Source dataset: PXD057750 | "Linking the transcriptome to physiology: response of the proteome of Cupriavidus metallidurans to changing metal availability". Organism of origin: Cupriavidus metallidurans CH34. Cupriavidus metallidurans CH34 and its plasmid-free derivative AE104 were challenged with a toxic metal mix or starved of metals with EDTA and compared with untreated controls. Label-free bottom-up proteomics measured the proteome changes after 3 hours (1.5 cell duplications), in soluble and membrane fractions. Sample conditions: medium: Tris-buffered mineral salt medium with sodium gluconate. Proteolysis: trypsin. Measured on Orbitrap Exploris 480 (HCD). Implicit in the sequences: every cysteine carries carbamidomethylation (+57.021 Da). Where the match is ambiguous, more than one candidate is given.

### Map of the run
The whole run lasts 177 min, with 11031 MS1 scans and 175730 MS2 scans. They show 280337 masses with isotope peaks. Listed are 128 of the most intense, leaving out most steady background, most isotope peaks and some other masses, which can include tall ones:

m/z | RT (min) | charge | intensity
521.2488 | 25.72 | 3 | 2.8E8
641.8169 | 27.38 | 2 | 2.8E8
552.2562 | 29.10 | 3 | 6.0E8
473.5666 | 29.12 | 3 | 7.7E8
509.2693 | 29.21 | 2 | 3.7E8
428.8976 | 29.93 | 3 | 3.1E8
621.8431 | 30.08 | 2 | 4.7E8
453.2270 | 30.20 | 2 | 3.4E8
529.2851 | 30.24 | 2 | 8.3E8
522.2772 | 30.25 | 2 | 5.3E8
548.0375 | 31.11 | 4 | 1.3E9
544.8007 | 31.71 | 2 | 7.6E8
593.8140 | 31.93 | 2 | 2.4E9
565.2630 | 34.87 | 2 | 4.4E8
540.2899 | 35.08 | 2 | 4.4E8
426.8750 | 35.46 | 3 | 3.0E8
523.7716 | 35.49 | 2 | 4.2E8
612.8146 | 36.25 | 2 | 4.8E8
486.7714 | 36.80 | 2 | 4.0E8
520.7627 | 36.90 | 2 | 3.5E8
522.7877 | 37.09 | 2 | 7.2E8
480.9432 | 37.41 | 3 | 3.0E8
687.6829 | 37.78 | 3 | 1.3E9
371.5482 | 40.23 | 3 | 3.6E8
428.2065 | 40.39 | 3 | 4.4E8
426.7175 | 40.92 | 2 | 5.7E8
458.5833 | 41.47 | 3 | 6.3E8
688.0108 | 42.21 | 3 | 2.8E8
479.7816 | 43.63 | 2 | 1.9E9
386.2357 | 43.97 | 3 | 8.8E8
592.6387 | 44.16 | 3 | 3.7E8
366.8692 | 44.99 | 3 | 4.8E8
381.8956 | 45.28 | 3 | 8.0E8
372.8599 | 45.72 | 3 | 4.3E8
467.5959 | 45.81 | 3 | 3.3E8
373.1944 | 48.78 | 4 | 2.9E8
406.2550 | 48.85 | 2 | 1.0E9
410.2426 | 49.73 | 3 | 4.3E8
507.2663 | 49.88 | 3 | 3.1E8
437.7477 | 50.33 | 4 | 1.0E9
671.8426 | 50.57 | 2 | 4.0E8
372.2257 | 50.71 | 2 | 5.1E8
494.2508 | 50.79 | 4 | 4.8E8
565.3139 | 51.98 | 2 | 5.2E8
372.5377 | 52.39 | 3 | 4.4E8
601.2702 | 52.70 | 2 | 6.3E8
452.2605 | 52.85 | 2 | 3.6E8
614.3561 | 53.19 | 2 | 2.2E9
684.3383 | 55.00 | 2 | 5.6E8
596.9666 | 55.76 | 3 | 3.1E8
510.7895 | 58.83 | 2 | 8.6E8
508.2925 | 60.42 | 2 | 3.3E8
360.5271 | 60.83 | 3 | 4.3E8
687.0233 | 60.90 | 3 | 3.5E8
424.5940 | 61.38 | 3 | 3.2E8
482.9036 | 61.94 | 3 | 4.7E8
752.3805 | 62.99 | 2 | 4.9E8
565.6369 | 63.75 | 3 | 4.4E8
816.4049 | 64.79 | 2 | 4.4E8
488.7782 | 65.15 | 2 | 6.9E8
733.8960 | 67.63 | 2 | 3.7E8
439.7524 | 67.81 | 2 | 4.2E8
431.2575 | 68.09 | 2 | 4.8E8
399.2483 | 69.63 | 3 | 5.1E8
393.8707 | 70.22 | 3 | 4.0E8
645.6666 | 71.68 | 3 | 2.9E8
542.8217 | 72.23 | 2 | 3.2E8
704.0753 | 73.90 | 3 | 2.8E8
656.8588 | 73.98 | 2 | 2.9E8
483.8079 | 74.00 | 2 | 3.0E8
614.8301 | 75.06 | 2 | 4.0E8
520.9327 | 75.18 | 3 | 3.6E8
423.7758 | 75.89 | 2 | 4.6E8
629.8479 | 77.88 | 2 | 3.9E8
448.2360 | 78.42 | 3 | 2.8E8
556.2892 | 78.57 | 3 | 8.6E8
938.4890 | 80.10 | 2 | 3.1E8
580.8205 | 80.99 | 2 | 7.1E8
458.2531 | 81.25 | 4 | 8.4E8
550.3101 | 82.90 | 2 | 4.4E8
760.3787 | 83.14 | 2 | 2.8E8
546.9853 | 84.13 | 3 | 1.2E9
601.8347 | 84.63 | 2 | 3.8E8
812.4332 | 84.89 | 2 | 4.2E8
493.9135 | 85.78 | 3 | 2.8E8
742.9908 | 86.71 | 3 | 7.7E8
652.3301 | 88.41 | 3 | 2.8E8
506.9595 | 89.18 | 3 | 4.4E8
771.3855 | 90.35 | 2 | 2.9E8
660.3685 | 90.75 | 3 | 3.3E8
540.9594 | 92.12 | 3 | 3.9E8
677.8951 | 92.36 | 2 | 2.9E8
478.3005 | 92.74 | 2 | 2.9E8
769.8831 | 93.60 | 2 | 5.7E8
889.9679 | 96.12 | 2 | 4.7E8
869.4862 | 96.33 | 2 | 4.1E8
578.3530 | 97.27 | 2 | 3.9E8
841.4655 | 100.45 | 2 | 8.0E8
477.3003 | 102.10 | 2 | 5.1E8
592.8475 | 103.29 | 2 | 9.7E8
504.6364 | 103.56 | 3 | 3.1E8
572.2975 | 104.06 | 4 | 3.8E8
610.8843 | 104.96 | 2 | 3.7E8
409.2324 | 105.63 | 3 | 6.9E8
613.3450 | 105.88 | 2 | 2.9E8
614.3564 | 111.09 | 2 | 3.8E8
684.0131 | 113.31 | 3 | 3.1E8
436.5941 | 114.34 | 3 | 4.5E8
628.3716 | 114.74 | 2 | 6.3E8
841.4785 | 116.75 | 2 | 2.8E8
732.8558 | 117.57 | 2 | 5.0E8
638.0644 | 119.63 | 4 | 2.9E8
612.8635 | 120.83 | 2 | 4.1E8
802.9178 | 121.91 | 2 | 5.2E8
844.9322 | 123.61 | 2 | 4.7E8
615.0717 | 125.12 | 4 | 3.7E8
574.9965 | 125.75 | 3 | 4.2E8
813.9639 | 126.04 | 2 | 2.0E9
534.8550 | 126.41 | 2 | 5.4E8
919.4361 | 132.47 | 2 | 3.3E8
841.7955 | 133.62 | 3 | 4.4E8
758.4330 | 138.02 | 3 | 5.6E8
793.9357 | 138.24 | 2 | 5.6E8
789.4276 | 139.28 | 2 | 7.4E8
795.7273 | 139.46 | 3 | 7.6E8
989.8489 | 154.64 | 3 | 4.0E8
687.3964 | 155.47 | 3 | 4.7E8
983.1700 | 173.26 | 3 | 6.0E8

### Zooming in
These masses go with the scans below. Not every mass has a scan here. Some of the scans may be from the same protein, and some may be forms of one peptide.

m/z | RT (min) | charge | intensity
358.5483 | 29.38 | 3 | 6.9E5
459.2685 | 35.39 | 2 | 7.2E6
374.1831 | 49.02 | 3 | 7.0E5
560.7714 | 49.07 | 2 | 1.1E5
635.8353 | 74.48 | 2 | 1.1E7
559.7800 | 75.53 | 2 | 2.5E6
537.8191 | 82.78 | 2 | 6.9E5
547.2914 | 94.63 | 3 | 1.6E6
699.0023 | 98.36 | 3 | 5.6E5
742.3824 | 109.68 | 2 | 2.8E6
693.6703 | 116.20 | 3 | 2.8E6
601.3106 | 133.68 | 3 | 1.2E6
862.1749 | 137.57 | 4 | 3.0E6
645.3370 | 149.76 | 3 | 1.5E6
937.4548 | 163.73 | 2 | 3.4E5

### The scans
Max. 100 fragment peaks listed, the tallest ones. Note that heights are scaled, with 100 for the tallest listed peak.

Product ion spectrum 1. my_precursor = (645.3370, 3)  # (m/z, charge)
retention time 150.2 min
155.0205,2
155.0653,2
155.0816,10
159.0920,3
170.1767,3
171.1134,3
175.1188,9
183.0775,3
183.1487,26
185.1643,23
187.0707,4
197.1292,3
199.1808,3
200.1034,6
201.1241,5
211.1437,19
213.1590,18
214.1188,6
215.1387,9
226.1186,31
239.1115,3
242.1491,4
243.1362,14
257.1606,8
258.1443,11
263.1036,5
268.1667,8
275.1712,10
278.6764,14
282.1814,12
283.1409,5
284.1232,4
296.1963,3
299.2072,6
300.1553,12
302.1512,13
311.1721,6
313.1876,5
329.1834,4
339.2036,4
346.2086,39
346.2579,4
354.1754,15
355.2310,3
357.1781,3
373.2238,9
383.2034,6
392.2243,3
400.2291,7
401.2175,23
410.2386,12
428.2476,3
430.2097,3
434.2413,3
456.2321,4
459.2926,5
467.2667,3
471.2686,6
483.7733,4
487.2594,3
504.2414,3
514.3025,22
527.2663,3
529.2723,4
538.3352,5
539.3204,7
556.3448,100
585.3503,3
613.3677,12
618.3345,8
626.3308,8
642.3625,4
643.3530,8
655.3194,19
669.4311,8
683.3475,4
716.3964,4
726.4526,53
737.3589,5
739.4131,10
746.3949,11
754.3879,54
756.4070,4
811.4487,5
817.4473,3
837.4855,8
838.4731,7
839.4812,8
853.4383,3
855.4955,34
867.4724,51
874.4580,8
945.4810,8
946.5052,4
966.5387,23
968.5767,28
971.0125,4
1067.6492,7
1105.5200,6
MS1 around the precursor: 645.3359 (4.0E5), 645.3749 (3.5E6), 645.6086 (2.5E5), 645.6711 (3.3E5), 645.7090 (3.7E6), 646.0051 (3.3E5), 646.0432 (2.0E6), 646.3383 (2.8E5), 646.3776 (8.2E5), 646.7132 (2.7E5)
Possible sequences:
1. FDVAAVLICAGAGAFAPQR [probable, 90%]
Peak assignments: 175.1188 = y1, 400.2291 = y3, 471.2686 = y4, 618.3345 = y5, 746.3949 = y7, 874.4580 = y9, 945.4810 = y10, 1105.5200 = y11, 263.1036 = b2, 504.2414 = b5, 716.3964 = b7, 383.2034 = y3-17
Probable co-eluting peptide: AGPQPGFVIVLEGLPIAQK (3+), giving 226.1186 = b3, 275.1712 = y2, 346.2086 = y3, 354.1754 = b4, 459.2926 = y4, 556.3448 = y5, 655.3194 = b7, 669.4311 = y6, 726.4526 = y7, 754.3879 = b8, 855.4955 = y8, 867.4724 = b9, 966.5387 = b10, 968.5767 = y9, 1067.6492 = y10

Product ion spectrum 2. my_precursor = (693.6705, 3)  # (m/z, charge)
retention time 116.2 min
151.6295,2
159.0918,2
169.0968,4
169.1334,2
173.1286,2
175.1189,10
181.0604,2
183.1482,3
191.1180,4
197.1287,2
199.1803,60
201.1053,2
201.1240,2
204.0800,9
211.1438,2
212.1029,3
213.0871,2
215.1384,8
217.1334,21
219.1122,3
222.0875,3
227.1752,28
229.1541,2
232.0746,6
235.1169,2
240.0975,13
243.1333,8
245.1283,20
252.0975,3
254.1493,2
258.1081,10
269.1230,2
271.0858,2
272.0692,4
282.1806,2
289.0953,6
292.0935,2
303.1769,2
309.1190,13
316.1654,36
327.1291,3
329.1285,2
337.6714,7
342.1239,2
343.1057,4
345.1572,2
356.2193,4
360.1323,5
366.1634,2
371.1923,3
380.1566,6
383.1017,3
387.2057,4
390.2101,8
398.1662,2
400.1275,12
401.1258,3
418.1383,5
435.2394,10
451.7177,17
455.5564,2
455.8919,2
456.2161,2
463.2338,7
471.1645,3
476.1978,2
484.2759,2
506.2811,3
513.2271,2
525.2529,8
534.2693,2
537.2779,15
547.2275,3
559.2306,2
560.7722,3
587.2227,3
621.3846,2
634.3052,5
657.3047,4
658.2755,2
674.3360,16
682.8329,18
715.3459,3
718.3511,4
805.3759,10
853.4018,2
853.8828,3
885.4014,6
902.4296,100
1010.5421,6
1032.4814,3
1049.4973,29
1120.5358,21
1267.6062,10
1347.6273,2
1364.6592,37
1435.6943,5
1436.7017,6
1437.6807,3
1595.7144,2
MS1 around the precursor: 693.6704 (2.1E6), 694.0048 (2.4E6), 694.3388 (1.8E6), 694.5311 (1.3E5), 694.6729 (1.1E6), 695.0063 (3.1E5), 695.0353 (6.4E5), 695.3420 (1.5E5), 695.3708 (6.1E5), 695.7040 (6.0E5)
Possible sequences:
1. LLEQCAPFAFPMHFSQR [confident, 99%]
Peak assignments: 175.1189 = y1, 303.1769 = y2, 390.2101 = y3, 537.2779 = y4, 674.3360 = y5, 337.6714 = y5^2, 805.3759 = y6, 902.4296 = y7, 451.7177 = y7^2, 1049.4973 = y8, 525.2529 = y8^2, 1120.5358 = y9, 560.7722 = y9^2, 1267.6062 = y10, 634.3052 = y10^2, 1364.6592 = y11, 682.8329 = y11^2, 1435.6943 = y12, 718.3511 = y12^2, 1595.7144 = y13, 227.1752 = b2, 356.2193 = b3, 484.2759 = b4, 715.3459 = b6, 657.3047 = y5-17, 885.4014 = y7-17, 1032.4814 = y8-17, 1347.6273 = y11-17, 853.8828 = y14-17^2, 199.1803 = a2, 169.0968 = internal AP, 191.1180 = internal FA-28, 204.0800 = internal CA-28, 215.1384 = internal LE-28, 217.1334 = internal PF-28, 219.1122 = internal FA, 232.0746 = internal CA, 240.0975 = internal EQ-18, 243.1333 = internal LE, 245.1283 = internal PF, 258.1081 = internal EQ, 289.0953 = internal QC, 316.1654 = internal APF, 329.1285 = internal CAP, 360.1323 = internal QCA, 371.1923 = internal LEQ, 387.2057 = internal APFA, 400.1275 = internal EQC-18, 418.1383 = internal EQC, 463.2338 = internal PFAF, 476.1978 = internal CAPF, 513.2271 = internal FPMH, 1436.7017 = y12 M+1

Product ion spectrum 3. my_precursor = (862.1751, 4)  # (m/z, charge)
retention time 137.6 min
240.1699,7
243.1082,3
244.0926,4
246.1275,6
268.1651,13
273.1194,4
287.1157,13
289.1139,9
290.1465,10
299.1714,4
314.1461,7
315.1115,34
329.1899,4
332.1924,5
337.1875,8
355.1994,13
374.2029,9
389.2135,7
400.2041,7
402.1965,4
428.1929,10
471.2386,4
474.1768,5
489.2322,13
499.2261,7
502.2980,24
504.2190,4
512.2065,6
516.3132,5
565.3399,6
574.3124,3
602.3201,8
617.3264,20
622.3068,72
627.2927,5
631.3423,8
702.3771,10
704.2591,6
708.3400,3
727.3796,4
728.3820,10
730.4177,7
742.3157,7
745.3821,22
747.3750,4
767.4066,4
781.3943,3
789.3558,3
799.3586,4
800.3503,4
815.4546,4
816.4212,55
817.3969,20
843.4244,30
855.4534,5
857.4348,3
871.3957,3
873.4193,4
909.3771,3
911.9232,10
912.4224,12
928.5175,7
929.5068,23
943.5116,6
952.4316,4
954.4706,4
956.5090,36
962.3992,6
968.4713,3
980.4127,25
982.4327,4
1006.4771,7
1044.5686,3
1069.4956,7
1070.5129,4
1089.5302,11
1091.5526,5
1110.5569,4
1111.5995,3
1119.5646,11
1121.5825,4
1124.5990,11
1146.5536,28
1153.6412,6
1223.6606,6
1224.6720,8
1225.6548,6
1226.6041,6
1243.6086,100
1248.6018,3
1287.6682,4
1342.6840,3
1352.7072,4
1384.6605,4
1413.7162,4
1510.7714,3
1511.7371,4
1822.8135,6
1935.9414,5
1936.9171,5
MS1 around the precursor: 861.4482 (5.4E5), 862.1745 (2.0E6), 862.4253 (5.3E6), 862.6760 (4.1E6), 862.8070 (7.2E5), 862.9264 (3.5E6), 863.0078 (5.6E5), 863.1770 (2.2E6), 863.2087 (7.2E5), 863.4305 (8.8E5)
Possible sequences:
1. AGGQCTELYPEKPIYDIPAVPGCLAQDLVDR [confident, 99%]
Peak assignments: 290.1465 = y2, 389.2135 = y3, 502.2980 = y4, 617.3264 = y5, 745.3821 = y6, 816.4212 = y7, 929.5068 = y8, 1089.5302 = y9, 1146.5536 = y10, 1243.6086 = y11, 622.3068 = y11^2, 1342.6840 = y12, 1413.7162 = y13, 1510.7714 = y14, 314.1461 = b4, 474.1768 = b5, 704.2591 = b7, 980.4127 = b9, 1822.8135 = b16, 911.9232 = b16^2, 1935.9414 = b17, 968.4713 = b17^2, 273.1194 = y2-17, 727.3796 = y6-18, 400.2041 = y7-17^2, 747.3750 = y14-17^2, 1111.5995 = y20-18^2, 962.3992 = b9-18, 243.1082 = internal GGQ, 244.0926 = internal QD, 268.1651 = internal PAV, 315.1115 = internal PGC, 337.1875 = internal PEK-18, 355.1994 = internal PEK, 428.1929 = internal PGCL, 489.2322 = internal PIYD, 602.3201 = internal PIYDI, 627.2927 = internal PGCLAQ, 912.4224 = b16^2 M+1

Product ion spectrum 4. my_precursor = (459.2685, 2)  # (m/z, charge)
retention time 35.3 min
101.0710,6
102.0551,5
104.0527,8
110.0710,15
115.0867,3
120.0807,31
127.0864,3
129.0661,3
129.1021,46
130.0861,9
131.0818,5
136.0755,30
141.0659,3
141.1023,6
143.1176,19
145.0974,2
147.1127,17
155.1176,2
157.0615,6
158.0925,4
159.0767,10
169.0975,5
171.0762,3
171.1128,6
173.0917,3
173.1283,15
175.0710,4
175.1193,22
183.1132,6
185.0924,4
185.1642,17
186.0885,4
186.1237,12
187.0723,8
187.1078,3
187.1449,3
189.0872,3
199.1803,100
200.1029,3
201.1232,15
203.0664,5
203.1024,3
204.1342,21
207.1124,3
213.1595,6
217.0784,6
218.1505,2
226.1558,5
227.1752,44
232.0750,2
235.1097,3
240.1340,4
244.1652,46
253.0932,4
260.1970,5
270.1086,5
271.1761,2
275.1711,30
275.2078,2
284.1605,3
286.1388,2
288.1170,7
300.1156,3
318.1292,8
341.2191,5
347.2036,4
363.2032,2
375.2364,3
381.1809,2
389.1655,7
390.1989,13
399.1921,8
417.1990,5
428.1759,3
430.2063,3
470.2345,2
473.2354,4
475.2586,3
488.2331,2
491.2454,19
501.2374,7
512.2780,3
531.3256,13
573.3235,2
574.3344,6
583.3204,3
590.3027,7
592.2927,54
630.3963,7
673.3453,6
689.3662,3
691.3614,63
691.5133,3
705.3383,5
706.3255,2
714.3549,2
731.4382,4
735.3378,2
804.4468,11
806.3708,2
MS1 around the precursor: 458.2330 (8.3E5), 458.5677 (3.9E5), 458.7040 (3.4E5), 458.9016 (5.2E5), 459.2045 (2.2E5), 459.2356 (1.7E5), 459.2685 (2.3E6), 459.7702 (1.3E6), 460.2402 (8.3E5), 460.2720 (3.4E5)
Possible sequences:
1. LLVTTDAGK [confident, 99%]
Peak assignments: 147.1127 = y1, 204.1342 = y2, 275.1711 = y3, 390.1989 = y4, 491.2454 = y5, 592.2927 = y6, 691.3614 = y7, 804.4468 = y8, 227.1752 = b2, 129.1021 = y1-18, 130.0861 = y1-17, 186.1237 = y2-18, 187.1078 = y2-17, 473.2354 = y5-18, 673.3453 = y7-18, 199.1803 = a2, 101.0710 = internal AG-28, 129.0661 = internal AG, 159.0767 = internal DA-28, 173.1283 = internal VT-28, 183.1132 = internal VT-18, 185.0924 = internal TT-18, 185.1642 = internal LV-28, 187.0723 = internal DA, 201.1232 = internal VT, 203.1024 = internal TT, 213.1595 = internal LV, 270.1086 = internal TDA-18, 288.1170 = internal TDA, 318.1292 = internal TTD, 389.1655 = internal TTDA, 417.1990 = internal VTTD

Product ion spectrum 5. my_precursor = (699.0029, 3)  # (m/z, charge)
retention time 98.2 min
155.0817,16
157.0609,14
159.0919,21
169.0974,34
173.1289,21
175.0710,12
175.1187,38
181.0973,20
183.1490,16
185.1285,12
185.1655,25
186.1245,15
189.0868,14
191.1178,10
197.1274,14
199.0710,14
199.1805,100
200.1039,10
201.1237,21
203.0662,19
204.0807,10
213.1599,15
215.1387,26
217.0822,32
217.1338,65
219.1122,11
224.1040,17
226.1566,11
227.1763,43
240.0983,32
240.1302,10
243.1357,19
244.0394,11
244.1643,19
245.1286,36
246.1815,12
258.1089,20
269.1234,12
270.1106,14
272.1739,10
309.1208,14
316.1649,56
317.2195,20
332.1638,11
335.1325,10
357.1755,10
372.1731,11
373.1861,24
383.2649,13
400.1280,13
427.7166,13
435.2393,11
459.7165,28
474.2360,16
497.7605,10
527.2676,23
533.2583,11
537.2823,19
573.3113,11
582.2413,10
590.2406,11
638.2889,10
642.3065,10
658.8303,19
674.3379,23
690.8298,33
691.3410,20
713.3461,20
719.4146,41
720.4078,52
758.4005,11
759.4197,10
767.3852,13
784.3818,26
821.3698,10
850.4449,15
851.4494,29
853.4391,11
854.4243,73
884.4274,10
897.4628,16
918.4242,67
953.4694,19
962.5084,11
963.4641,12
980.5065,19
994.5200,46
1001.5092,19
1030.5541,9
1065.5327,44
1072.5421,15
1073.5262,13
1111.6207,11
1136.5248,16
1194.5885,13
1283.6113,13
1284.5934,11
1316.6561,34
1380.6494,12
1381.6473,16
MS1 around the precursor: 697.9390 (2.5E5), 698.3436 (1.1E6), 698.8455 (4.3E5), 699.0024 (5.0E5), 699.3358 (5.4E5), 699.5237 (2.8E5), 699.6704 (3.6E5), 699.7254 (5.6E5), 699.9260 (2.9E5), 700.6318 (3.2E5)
Compared with scan 2, this peptide measures about 16.00 Da heavier. Shared peaks include that scan's b2, y1, y4 and y5. Shifted by that mass, divided by the ion's charge: scan 2's y6 to 821.3698, y7 to 918.4242, y7^2 to 459.7165, y8^2 to 533.2583, y9 to 1136.5248.
Possible sequences:
1. LLEQCAPFAFPM[Oxidation]HFSQR [confident, 99%]
Peak assignments: 175.1187 = y1, 537.2823 = y4, 674.3379 = y5, 821.3698 = y6, 918.4242 = y7, 459.7165 = y7^2, 533.2583 = y8^2, 1136.5248 = y9, 1283.6113 = y10, 642.3065 = y10^2, 1380.6494 = y11, 690.8298 = y11^2, 227.1763 = b2, 373.1861 = y3-17, 854.4243 = y7-64, 427.7166 = y7-64^2, 1316.6561 = y11-64, 658.8303 = y11-64^2, 199.1805 = a2, 316.1649 = internal APF, 1381.6473 = y11 M+1

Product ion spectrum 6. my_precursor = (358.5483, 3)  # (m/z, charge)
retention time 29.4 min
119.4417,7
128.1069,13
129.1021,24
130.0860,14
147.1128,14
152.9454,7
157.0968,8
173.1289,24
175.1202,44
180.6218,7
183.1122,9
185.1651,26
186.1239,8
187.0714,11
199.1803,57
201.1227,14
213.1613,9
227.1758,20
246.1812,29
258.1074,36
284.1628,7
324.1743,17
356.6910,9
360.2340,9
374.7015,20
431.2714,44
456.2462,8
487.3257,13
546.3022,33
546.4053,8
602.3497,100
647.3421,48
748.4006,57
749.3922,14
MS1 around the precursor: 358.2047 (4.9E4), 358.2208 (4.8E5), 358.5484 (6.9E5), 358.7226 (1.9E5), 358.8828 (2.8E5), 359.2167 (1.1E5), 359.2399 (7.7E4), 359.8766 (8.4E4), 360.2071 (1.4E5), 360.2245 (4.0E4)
Compared with scan 4, the neutral mass is about 156.10 Da heavier. Shared peaks include that scan's b2. Shifted by that mass: that scan's y2 to 360.2340 (y3 here), y3 to 431.2714 (y4 here), y4 to 546.3022 (y5 here), y5 to 647.3421 (y6 here), y6 to 748.4006 (y7 here).
Possible sequences:
1. LLVTTDAGKR [confident, 99%]
Peak assignments: 175.1202 = y1, 360.2340 = y3, 180.6218 = y3^2, 431.2714 = y4, 546.3022 = y5, 647.3421 = y6, 324.1743 = y6^2, 748.4006 = y7, 374.7015 = y7^2, 227.1758 = b2, 199.1803 = a2, 173.1289 = internal VT-28, 183.1122 = internal VT-18, 185.1651 = internal LV-28, 186.1239 = internal GK, 187.0714 = internal DA, 201.1227 = internal VT, 213.1613 = internal LV

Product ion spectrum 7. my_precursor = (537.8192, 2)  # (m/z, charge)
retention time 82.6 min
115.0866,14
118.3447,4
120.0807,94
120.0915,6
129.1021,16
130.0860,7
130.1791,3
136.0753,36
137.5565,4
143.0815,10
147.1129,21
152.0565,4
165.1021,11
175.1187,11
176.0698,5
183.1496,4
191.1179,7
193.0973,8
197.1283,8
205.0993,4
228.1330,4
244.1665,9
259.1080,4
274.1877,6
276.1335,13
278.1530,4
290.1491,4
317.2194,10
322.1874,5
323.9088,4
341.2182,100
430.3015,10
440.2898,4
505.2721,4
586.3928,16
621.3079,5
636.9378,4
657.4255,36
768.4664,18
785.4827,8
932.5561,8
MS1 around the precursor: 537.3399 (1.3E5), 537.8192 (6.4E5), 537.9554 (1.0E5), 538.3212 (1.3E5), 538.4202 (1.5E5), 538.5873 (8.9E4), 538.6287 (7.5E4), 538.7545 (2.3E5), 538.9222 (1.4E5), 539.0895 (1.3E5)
Possible sequences:
1. AAFQAGVLGLK [confident, 99%]
Peak assignments: 147.1129 = y1, 317.2194 = y3, 430.3015 = y4, 586.3928 = y6, 657.4255 = y7, 785.4827 = y8, 932.5561 = y9, 143.0815 = b2, 290.1491 = b3, 129.1021 = y1-18, 130.0860 = y1-17, 768.4664 = y8-17, 115.0866 = a2, 228.1330 = internal AGV, 276.1335 = internal FQ, 341.2182 = internal AGVL, 120.0807 = imm. F

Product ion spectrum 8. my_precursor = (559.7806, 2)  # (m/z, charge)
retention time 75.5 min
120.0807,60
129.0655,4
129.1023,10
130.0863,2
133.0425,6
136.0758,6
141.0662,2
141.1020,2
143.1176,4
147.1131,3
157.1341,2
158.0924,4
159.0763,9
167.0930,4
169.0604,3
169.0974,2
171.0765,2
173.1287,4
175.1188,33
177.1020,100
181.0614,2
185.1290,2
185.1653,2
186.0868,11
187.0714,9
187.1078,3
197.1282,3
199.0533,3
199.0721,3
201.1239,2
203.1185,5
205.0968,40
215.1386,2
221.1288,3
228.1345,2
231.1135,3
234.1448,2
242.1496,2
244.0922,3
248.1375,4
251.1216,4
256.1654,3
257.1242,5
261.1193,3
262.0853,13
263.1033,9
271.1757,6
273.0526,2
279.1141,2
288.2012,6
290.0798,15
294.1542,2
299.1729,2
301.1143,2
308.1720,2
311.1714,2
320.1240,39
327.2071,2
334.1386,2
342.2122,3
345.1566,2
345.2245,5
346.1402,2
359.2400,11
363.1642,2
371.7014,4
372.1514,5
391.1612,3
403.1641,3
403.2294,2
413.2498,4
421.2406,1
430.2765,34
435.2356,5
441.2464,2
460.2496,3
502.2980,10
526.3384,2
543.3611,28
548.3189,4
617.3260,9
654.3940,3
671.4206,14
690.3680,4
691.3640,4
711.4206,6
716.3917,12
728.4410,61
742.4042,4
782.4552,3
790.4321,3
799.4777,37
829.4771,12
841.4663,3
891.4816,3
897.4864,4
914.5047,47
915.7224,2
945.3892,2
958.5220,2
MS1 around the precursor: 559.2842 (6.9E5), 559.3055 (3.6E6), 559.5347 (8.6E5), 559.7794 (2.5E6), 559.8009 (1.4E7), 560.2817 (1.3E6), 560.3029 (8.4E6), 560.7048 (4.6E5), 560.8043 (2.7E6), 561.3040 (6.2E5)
Possible sequences:
1. CEIVDVLDR [probable, 85%]
Peak assignments: 175.1188 = y1, 403.2294 = y3, 502.2980 = y4, 617.3260 = y5, 716.3917 = y6, 829.4771 = y7, 958.5220 = y8, 290.0798 = b2, 403.1641 = b3, 158.0924 = y1-17, 133.0425 = a1, 262.0853 = a2

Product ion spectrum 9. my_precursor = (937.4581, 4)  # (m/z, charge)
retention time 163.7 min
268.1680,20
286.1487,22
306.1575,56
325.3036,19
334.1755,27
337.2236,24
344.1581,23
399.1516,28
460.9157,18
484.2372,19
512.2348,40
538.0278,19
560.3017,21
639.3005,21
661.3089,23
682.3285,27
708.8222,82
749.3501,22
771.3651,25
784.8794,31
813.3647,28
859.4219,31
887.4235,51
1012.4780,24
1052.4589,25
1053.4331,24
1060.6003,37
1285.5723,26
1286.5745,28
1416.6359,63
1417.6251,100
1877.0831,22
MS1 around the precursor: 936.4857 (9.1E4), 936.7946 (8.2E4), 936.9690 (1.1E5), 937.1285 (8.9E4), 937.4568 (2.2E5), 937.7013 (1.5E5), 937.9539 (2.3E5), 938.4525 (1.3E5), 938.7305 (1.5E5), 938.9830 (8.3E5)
Possible sequences:
1. SRDGEQTIPADDLVALYGLVSEPGPIAQWDMDMR picked at isotope +1 [possible, 60%]
Peak assignments: 306.1575 = y2, 1416.6359 = y12, 708.8222 = y12^2, 887.4235 = b8, 1285.5723 = b12, 749.3501 = b14^2, 784.8794 = b15^2, 484.2372 = b9-17^2, 859.4219 = a8, 334.1755 = internal LYG, 399.1516 = internal PADD, 512.2348 = internal PADDL, 1286.5745 = b12 M+1

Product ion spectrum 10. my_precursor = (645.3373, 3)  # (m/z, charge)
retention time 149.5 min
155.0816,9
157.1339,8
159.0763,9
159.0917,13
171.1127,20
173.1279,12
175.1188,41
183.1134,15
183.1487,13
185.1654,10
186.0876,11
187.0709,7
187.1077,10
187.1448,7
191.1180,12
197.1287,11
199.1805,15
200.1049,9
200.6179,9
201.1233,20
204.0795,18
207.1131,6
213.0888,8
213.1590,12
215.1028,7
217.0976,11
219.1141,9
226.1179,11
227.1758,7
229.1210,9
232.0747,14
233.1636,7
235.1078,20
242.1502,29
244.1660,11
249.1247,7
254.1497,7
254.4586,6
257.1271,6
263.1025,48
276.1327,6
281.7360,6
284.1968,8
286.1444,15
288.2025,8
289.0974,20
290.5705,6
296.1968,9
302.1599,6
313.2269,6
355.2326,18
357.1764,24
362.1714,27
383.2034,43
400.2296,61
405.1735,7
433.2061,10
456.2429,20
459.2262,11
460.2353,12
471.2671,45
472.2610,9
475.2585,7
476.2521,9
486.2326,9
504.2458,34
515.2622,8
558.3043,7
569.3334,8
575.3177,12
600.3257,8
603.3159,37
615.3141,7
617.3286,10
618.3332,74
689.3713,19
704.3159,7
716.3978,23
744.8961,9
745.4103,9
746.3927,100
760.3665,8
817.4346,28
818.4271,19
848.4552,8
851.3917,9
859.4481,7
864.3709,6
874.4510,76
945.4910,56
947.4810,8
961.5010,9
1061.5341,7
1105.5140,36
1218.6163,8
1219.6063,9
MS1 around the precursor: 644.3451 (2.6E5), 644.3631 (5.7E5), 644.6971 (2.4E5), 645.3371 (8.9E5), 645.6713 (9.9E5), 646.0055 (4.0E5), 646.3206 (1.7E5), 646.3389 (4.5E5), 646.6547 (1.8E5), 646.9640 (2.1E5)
Same precursor as scan 1. Recurring here: that scan's y1, y3, y4, y5, y7, y9, y10 and y11.
Possible sequences:
1. FDVAAVLICAGAGAFAPQR [confident, 99%]
Peak assignments: 175.1188 = y1, 400.2296 = y3, 200.6179 = y3^2, 471.2671 = y4, 618.3332 = y5, 689.3713 = y6, 746.3927 = y7, 817.4346 = y8, 874.4510 = y9, 945.4910 = y10, 1105.5140 = y11, 1218.6163 = y12, 263.1025 = b2, 362.1714 = b3, 433.2061 = b4, 504.2458 = b5, 603.3159 = b6, 716.3978 = b7, 383.2034 = y3-17, 486.2326 = b5-18, 235.1078 = a2, 476.2521 = a5, 575.3177 = a6, 171.1127 = internal VA, 185.1654 = internal VL-28, 186.0876 = internal GAG, 187.1077 = internal DV-28, 191.1180 = internal AF-28, 199.1805 = internal LI-28, 200.1049 = internal AGA, 204.0795 = internal CA-28, 213.1590 = internal VL, 215.1028 = internal DV, 219.1141 = internal AF, 226.1179 = internal PQ, 227.1758 = internal LI, 232.0747 = internal CA, 242.1502 = internal VAA, 276.1327 = internal GAF, 284.1968 = internal AVL, 289.0974 = internal CAG, 355.2326 = internal AAVL, 357.1764 = internal DVAA

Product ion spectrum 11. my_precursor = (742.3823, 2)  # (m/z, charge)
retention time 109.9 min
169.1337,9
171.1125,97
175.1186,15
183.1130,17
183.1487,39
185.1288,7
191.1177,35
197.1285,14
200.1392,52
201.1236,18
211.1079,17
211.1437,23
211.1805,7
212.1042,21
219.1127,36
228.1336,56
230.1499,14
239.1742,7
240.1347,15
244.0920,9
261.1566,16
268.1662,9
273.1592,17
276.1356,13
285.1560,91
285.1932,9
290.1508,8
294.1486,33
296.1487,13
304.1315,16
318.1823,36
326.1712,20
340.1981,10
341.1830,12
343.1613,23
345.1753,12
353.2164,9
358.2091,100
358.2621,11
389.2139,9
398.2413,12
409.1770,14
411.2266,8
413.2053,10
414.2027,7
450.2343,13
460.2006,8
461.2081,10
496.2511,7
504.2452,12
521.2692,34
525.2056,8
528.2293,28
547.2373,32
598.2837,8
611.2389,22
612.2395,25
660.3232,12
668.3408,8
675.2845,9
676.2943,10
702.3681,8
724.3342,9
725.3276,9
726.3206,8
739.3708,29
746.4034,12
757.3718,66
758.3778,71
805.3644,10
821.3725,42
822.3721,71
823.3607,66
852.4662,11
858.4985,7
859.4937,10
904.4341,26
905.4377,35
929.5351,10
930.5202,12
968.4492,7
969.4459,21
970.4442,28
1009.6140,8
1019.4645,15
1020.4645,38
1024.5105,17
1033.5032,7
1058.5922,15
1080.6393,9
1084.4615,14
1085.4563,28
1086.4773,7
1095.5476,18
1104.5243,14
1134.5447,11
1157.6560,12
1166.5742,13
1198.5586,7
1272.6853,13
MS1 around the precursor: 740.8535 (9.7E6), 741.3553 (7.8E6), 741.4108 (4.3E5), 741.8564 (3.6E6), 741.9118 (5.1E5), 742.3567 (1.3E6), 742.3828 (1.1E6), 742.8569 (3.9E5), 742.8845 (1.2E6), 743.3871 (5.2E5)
Possible sequences:
1. GIFAAGDIAFYPNK [confident, 99%]
Peak assignments: 261.1566 = y2, 358.2091 = y3, 521.2692 = y4, 668.3408 = y5, 739.3708 = y6, 852.4662 = y7, 1024.5105 = y9, 1095.5476 = y10, 1166.5742 = y11, 171.1125 = b2, 318.1823 = b3, 389.2139 = b4, 340.1981 = y3-18, 341.1830 = y3-17, 504.2452 = y4-17
Probable co-eluting peptide: GLNLDFPLSDDM[Oxidation]K (2+), giving 285.1560 = b3, 294.1486 = y2, 398.2413 = b4, 409.1770 = y3, 611.2389 = y5, 821.3725 = y7

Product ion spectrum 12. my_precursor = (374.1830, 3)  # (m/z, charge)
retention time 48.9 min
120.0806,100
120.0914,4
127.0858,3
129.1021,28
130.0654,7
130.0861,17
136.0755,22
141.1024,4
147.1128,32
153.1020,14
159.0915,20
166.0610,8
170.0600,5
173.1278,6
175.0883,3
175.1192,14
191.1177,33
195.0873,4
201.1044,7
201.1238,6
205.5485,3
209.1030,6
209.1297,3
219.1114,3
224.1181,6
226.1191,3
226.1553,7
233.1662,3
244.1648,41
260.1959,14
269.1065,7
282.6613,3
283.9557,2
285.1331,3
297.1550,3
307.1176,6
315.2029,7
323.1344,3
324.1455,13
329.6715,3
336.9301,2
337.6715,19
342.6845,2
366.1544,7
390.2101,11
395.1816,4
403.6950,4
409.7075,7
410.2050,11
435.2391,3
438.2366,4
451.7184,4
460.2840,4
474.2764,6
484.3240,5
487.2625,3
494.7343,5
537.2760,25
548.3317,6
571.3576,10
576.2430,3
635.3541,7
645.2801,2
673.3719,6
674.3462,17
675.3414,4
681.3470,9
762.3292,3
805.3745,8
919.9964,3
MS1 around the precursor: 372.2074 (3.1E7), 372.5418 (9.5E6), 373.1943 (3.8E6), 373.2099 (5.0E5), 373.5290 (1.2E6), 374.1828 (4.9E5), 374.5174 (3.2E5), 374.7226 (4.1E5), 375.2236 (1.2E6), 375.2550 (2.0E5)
Against scan 2, the neutral mass is about 958.46 Da lighter. Shared peaks include that scan's y1, y3, y4, y5, y5^2, y6 and y7^2.
Possible sequences:
1. AFPMHFSQR [confident, 99%]
Peak assignments: 175.1192 = y1, 390.2101 = y3, 537.2760 = y4, 674.3462 = y5, 337.6715 = y5^2, 805.3745 = y6, 451.7184 = y7^2, 219.1114 = b2, 201.1044 = b2-18, 191.1177 = a2, 120.0806 = imm. F

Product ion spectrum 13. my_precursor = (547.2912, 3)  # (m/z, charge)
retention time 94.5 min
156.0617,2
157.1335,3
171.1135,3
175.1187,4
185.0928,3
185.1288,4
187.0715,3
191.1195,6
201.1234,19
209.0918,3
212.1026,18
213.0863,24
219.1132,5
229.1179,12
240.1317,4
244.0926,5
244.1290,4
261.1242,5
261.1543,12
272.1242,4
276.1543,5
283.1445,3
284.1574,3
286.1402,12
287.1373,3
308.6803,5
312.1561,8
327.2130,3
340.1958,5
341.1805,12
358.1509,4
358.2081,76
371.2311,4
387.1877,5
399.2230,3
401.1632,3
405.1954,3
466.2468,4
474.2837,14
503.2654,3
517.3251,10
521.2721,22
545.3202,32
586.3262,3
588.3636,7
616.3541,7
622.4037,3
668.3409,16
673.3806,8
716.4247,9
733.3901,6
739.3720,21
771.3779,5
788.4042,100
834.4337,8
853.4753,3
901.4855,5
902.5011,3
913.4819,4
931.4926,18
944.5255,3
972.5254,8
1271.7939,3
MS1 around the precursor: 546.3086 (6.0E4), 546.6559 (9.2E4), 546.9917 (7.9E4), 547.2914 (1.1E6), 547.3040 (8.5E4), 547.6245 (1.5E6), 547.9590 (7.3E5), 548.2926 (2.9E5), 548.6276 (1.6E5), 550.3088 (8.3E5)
Against scan 11, the neutral mass is about 156.10 Da heavier. Recurring here: scan 11's y2, y3, y4, y5 and y6. Shifted by that mass: that scan's b2 to 327.2130 (b3 here), b3 to 474.2837 (b4 here), b4 to 545.3202 (b5 here).
Possible sequences:
1. RGIFAAGDIAFYPNK [confident, 99%]
Peak assignments: 261.1543 = y2, 358.2081 = y3, 521.2721 = y4, 668.3409 = y5, 739.3720 = y6, 327.2130 = b3, 474.2837 = b4, 545.3202 = b5, 616.3541 = b6, 308.6803 = b6^2, 673.3806 = b7, 788.4042 = b8, 901.4855 = b9, 972.5254 = b10, 244.1290 = y2-17, 340.1958 = y3-18, 341.1805 = y3-17, 771.3779 = b8-17, 517.3251 = a5, 588.3636 = a6, 944.5255 = a10, 157.1335 = internal IA-28, 171.1135 = internal GI, 185.1288 = internal IA, 191.1195 = internal FA-28, 201.1234 = internal DI-28, 212.1026 = internal PN, 219.1132 = internal FA, 229.1179 = internal DI, 244.0926 = internal AGD, 261.1242 = internal YP, 286.1402 = internal GDI

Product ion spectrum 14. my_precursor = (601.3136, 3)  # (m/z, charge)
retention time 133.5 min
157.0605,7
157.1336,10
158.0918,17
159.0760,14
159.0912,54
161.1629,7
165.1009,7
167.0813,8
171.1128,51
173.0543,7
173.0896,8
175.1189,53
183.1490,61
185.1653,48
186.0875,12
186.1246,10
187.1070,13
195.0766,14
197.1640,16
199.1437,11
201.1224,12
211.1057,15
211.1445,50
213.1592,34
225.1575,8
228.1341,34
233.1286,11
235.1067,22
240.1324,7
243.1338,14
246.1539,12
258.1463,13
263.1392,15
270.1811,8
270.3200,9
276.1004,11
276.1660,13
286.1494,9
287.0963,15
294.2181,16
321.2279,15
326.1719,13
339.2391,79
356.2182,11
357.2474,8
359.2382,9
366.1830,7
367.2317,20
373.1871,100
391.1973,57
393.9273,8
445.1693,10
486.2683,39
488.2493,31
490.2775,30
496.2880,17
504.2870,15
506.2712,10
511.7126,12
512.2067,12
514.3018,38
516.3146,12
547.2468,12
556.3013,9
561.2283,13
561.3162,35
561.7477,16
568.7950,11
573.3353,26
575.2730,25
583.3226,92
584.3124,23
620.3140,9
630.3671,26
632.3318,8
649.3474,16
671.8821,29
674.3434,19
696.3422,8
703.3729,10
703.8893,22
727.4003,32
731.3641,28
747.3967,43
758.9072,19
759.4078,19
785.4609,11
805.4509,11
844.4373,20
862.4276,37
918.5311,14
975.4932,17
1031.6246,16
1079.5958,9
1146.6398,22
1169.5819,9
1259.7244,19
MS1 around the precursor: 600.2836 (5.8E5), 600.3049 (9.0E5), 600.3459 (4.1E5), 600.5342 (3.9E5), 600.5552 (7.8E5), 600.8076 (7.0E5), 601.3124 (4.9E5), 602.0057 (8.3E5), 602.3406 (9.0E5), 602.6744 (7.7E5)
Possible sequences:
1. VIVAGGGDSALDWAMALR [probable, 90%]
Peak assignments: 175.1189 = y1, 359.2382 = y3, 490.2775 = y4, 561.3162 = y5, 747.3967 = y6, 862.4276 = y7, 975.4932 = y8, 488.2493 = y8^2, 213.1592 = b2, 158.0918 = y1-17, 294.2181 = b3-18, 185.1653 = a2, 186.0875 = internal AGG, 228.1341 = internal VAG, 287.0963 = internal GGGD, 159.0912 = imm. W
Probable co-eluting peptide: GIVQM[Oxidation]LDLLRPIYEK (3+), giving 171.1128 = b2, 270.1811 = b3, 805.4509 = y6, 1031.6246 = y8, 1259.7244 = y10

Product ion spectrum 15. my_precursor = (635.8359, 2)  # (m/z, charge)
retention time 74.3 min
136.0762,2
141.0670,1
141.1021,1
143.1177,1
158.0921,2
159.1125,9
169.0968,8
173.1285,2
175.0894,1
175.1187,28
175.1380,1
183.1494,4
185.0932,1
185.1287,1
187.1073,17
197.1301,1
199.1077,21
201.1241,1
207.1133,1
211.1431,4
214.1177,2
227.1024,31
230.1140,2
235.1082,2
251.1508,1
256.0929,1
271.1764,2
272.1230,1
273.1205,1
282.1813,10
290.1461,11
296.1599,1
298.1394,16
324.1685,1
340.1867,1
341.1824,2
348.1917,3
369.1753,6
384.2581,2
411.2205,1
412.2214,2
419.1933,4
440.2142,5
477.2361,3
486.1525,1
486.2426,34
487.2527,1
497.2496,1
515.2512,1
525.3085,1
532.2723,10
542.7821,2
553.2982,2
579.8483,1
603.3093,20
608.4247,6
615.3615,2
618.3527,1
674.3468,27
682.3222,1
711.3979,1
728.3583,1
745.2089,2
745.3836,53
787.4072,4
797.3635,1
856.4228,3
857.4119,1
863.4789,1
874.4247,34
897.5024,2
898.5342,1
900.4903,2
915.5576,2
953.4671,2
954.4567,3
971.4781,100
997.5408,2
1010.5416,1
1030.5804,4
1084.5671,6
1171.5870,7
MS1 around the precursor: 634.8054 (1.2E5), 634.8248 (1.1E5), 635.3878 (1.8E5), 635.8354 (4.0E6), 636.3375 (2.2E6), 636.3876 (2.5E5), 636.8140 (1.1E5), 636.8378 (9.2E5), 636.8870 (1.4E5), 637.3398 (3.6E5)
Possible sequences:
1. VSLPEAAALEDR [confident, 99%]
Peak assignments: 175.1187 = y1, 290.1461 = y2, 532.2723 = y4, 603.3093 = y5, 674.3468 = y6, 745.3836 = y7, 874.4247 = y8, 971.4781 = y9, 486.2426 = y9^2, 1084.5671 = y10, 542.7821 = y10^2, 1171.5870 = y11, 187.1073 = b2, 158.0921 = y1-17, 273.1205 = y2-17, 515.2512 = y4-17, 728.3583 = y7-17, 856.4228 = y8-18, 953.4671 = y9-18, 954.4567 = y9-17, 477.2361 = y9-18^2, 169.0968 = b2-18, 282.1813 = b3-18, 159.1125 = a2, 173.1285 = internal SL-28, 183.1494 = internal LP-28, 185.1287 = internal AL, 199.1077 = internal PE-28, 201.1241 = internal SL, 211.1431 = internal LP, 214.1177 = internal AAA, 227.1024 = internal PE, 272.1230 = internal EAA, 298.1394 = internal PEA, 340.1867 = internal LPE, 369.1753 = internal PEAA, 411.2205 = internal LPEA, 440.2142 = internal PEAAA, 553.2982 = internal PEAAAL

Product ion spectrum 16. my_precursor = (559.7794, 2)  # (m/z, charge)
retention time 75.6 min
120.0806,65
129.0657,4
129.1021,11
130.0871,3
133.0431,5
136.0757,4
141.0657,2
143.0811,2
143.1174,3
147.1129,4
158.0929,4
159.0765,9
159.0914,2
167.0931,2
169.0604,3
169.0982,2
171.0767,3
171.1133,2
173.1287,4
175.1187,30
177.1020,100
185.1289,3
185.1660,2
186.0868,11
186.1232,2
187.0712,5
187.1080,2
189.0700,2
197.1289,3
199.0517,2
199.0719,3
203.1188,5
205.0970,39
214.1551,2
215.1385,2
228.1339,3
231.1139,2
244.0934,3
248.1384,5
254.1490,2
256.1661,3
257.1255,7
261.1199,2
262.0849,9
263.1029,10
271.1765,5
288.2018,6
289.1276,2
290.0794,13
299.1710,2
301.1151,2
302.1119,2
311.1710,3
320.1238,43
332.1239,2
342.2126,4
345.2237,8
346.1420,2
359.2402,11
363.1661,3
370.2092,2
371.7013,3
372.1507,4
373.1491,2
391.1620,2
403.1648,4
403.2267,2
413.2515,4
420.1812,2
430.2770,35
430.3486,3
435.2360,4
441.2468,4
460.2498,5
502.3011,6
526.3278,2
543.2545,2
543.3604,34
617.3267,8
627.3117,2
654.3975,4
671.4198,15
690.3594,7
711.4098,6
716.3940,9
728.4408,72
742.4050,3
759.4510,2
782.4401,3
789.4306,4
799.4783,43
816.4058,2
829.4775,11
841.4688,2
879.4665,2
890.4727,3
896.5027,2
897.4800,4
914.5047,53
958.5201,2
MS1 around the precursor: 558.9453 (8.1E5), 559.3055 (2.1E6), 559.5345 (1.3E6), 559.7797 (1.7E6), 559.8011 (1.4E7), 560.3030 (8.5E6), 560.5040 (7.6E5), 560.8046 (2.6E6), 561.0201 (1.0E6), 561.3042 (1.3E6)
Same precursor as scan 8 and at about the same time. Shared peaks include scan 8's b3, y1, y3, y4, y5, y6, y7 and y8.
Possible sequences:
1. CEIVDVLDR [probable, 85%]
Peak assignments: 175.1187 = y1, 403.2267 = y3, 502.3011 = y4, 617.3267 = y5, 716.3940 = y6, 829.4775 = y7, 958.5201 = y8, 290.0794 = b2, 403.1648 = b3, 158.0929 = y1-17, 133.0431 = a1, 262.0849 = a2

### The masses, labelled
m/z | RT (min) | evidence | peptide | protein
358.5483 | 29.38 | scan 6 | LLVTTDAGKR | Rmet_1063
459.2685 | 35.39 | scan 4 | LLVTTDAGK | Rmet_1063
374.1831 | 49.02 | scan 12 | AFPMHFSQR | Rmet_1063
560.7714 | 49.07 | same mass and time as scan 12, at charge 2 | AFPMHFSQR | Rmet_1063
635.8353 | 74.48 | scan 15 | VSLPEAAALEDR | Rmet_1063
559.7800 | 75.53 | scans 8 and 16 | CEIVDVLDR | Rmet_1063
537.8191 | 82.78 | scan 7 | AAFQAGVLGLK | Rmet_1063
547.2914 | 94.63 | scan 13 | RGIFAAGDIAFYPNK | Rmet_1063
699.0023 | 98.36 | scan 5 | LLEQCAPFAFPM[Oxidation]HFSQR | Rmet_1063
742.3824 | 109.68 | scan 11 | GIFAAGDIAFYPNK | Rmet_1063
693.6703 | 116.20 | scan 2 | LLEQCAPFAFPMHFSQR | Rmet_1063
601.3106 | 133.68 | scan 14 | VIVAGGGDSALDWAMALR | Rmet_1063
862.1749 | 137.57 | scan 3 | AGGQCTELYPEKPIYDIPAVPGCLAQDLVDR | Rmet_1063
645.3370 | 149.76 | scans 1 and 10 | FDVAAVLICAGAGAFAPQR | Rmet_1063
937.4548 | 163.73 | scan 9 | SRDGEQTIPADDLVALYGLVSEPGPIAQWDMDMR picked at isotope +1 (uncertain) | Rmet_1063, if the peptide is right

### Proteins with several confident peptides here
- Scans 1, 2, 3, 4, 5, 6, 7, 8, 10, 11, 12, 13, 14, 15 and 16: 12 peptides of Ferredoxin--NADP reductase 1 (Rmet_1063, Q1LPH7). These scans cover residues 28-95, 111-151, 168-185 and 293-307 of its 353 residues. Scan 9 may belong here too.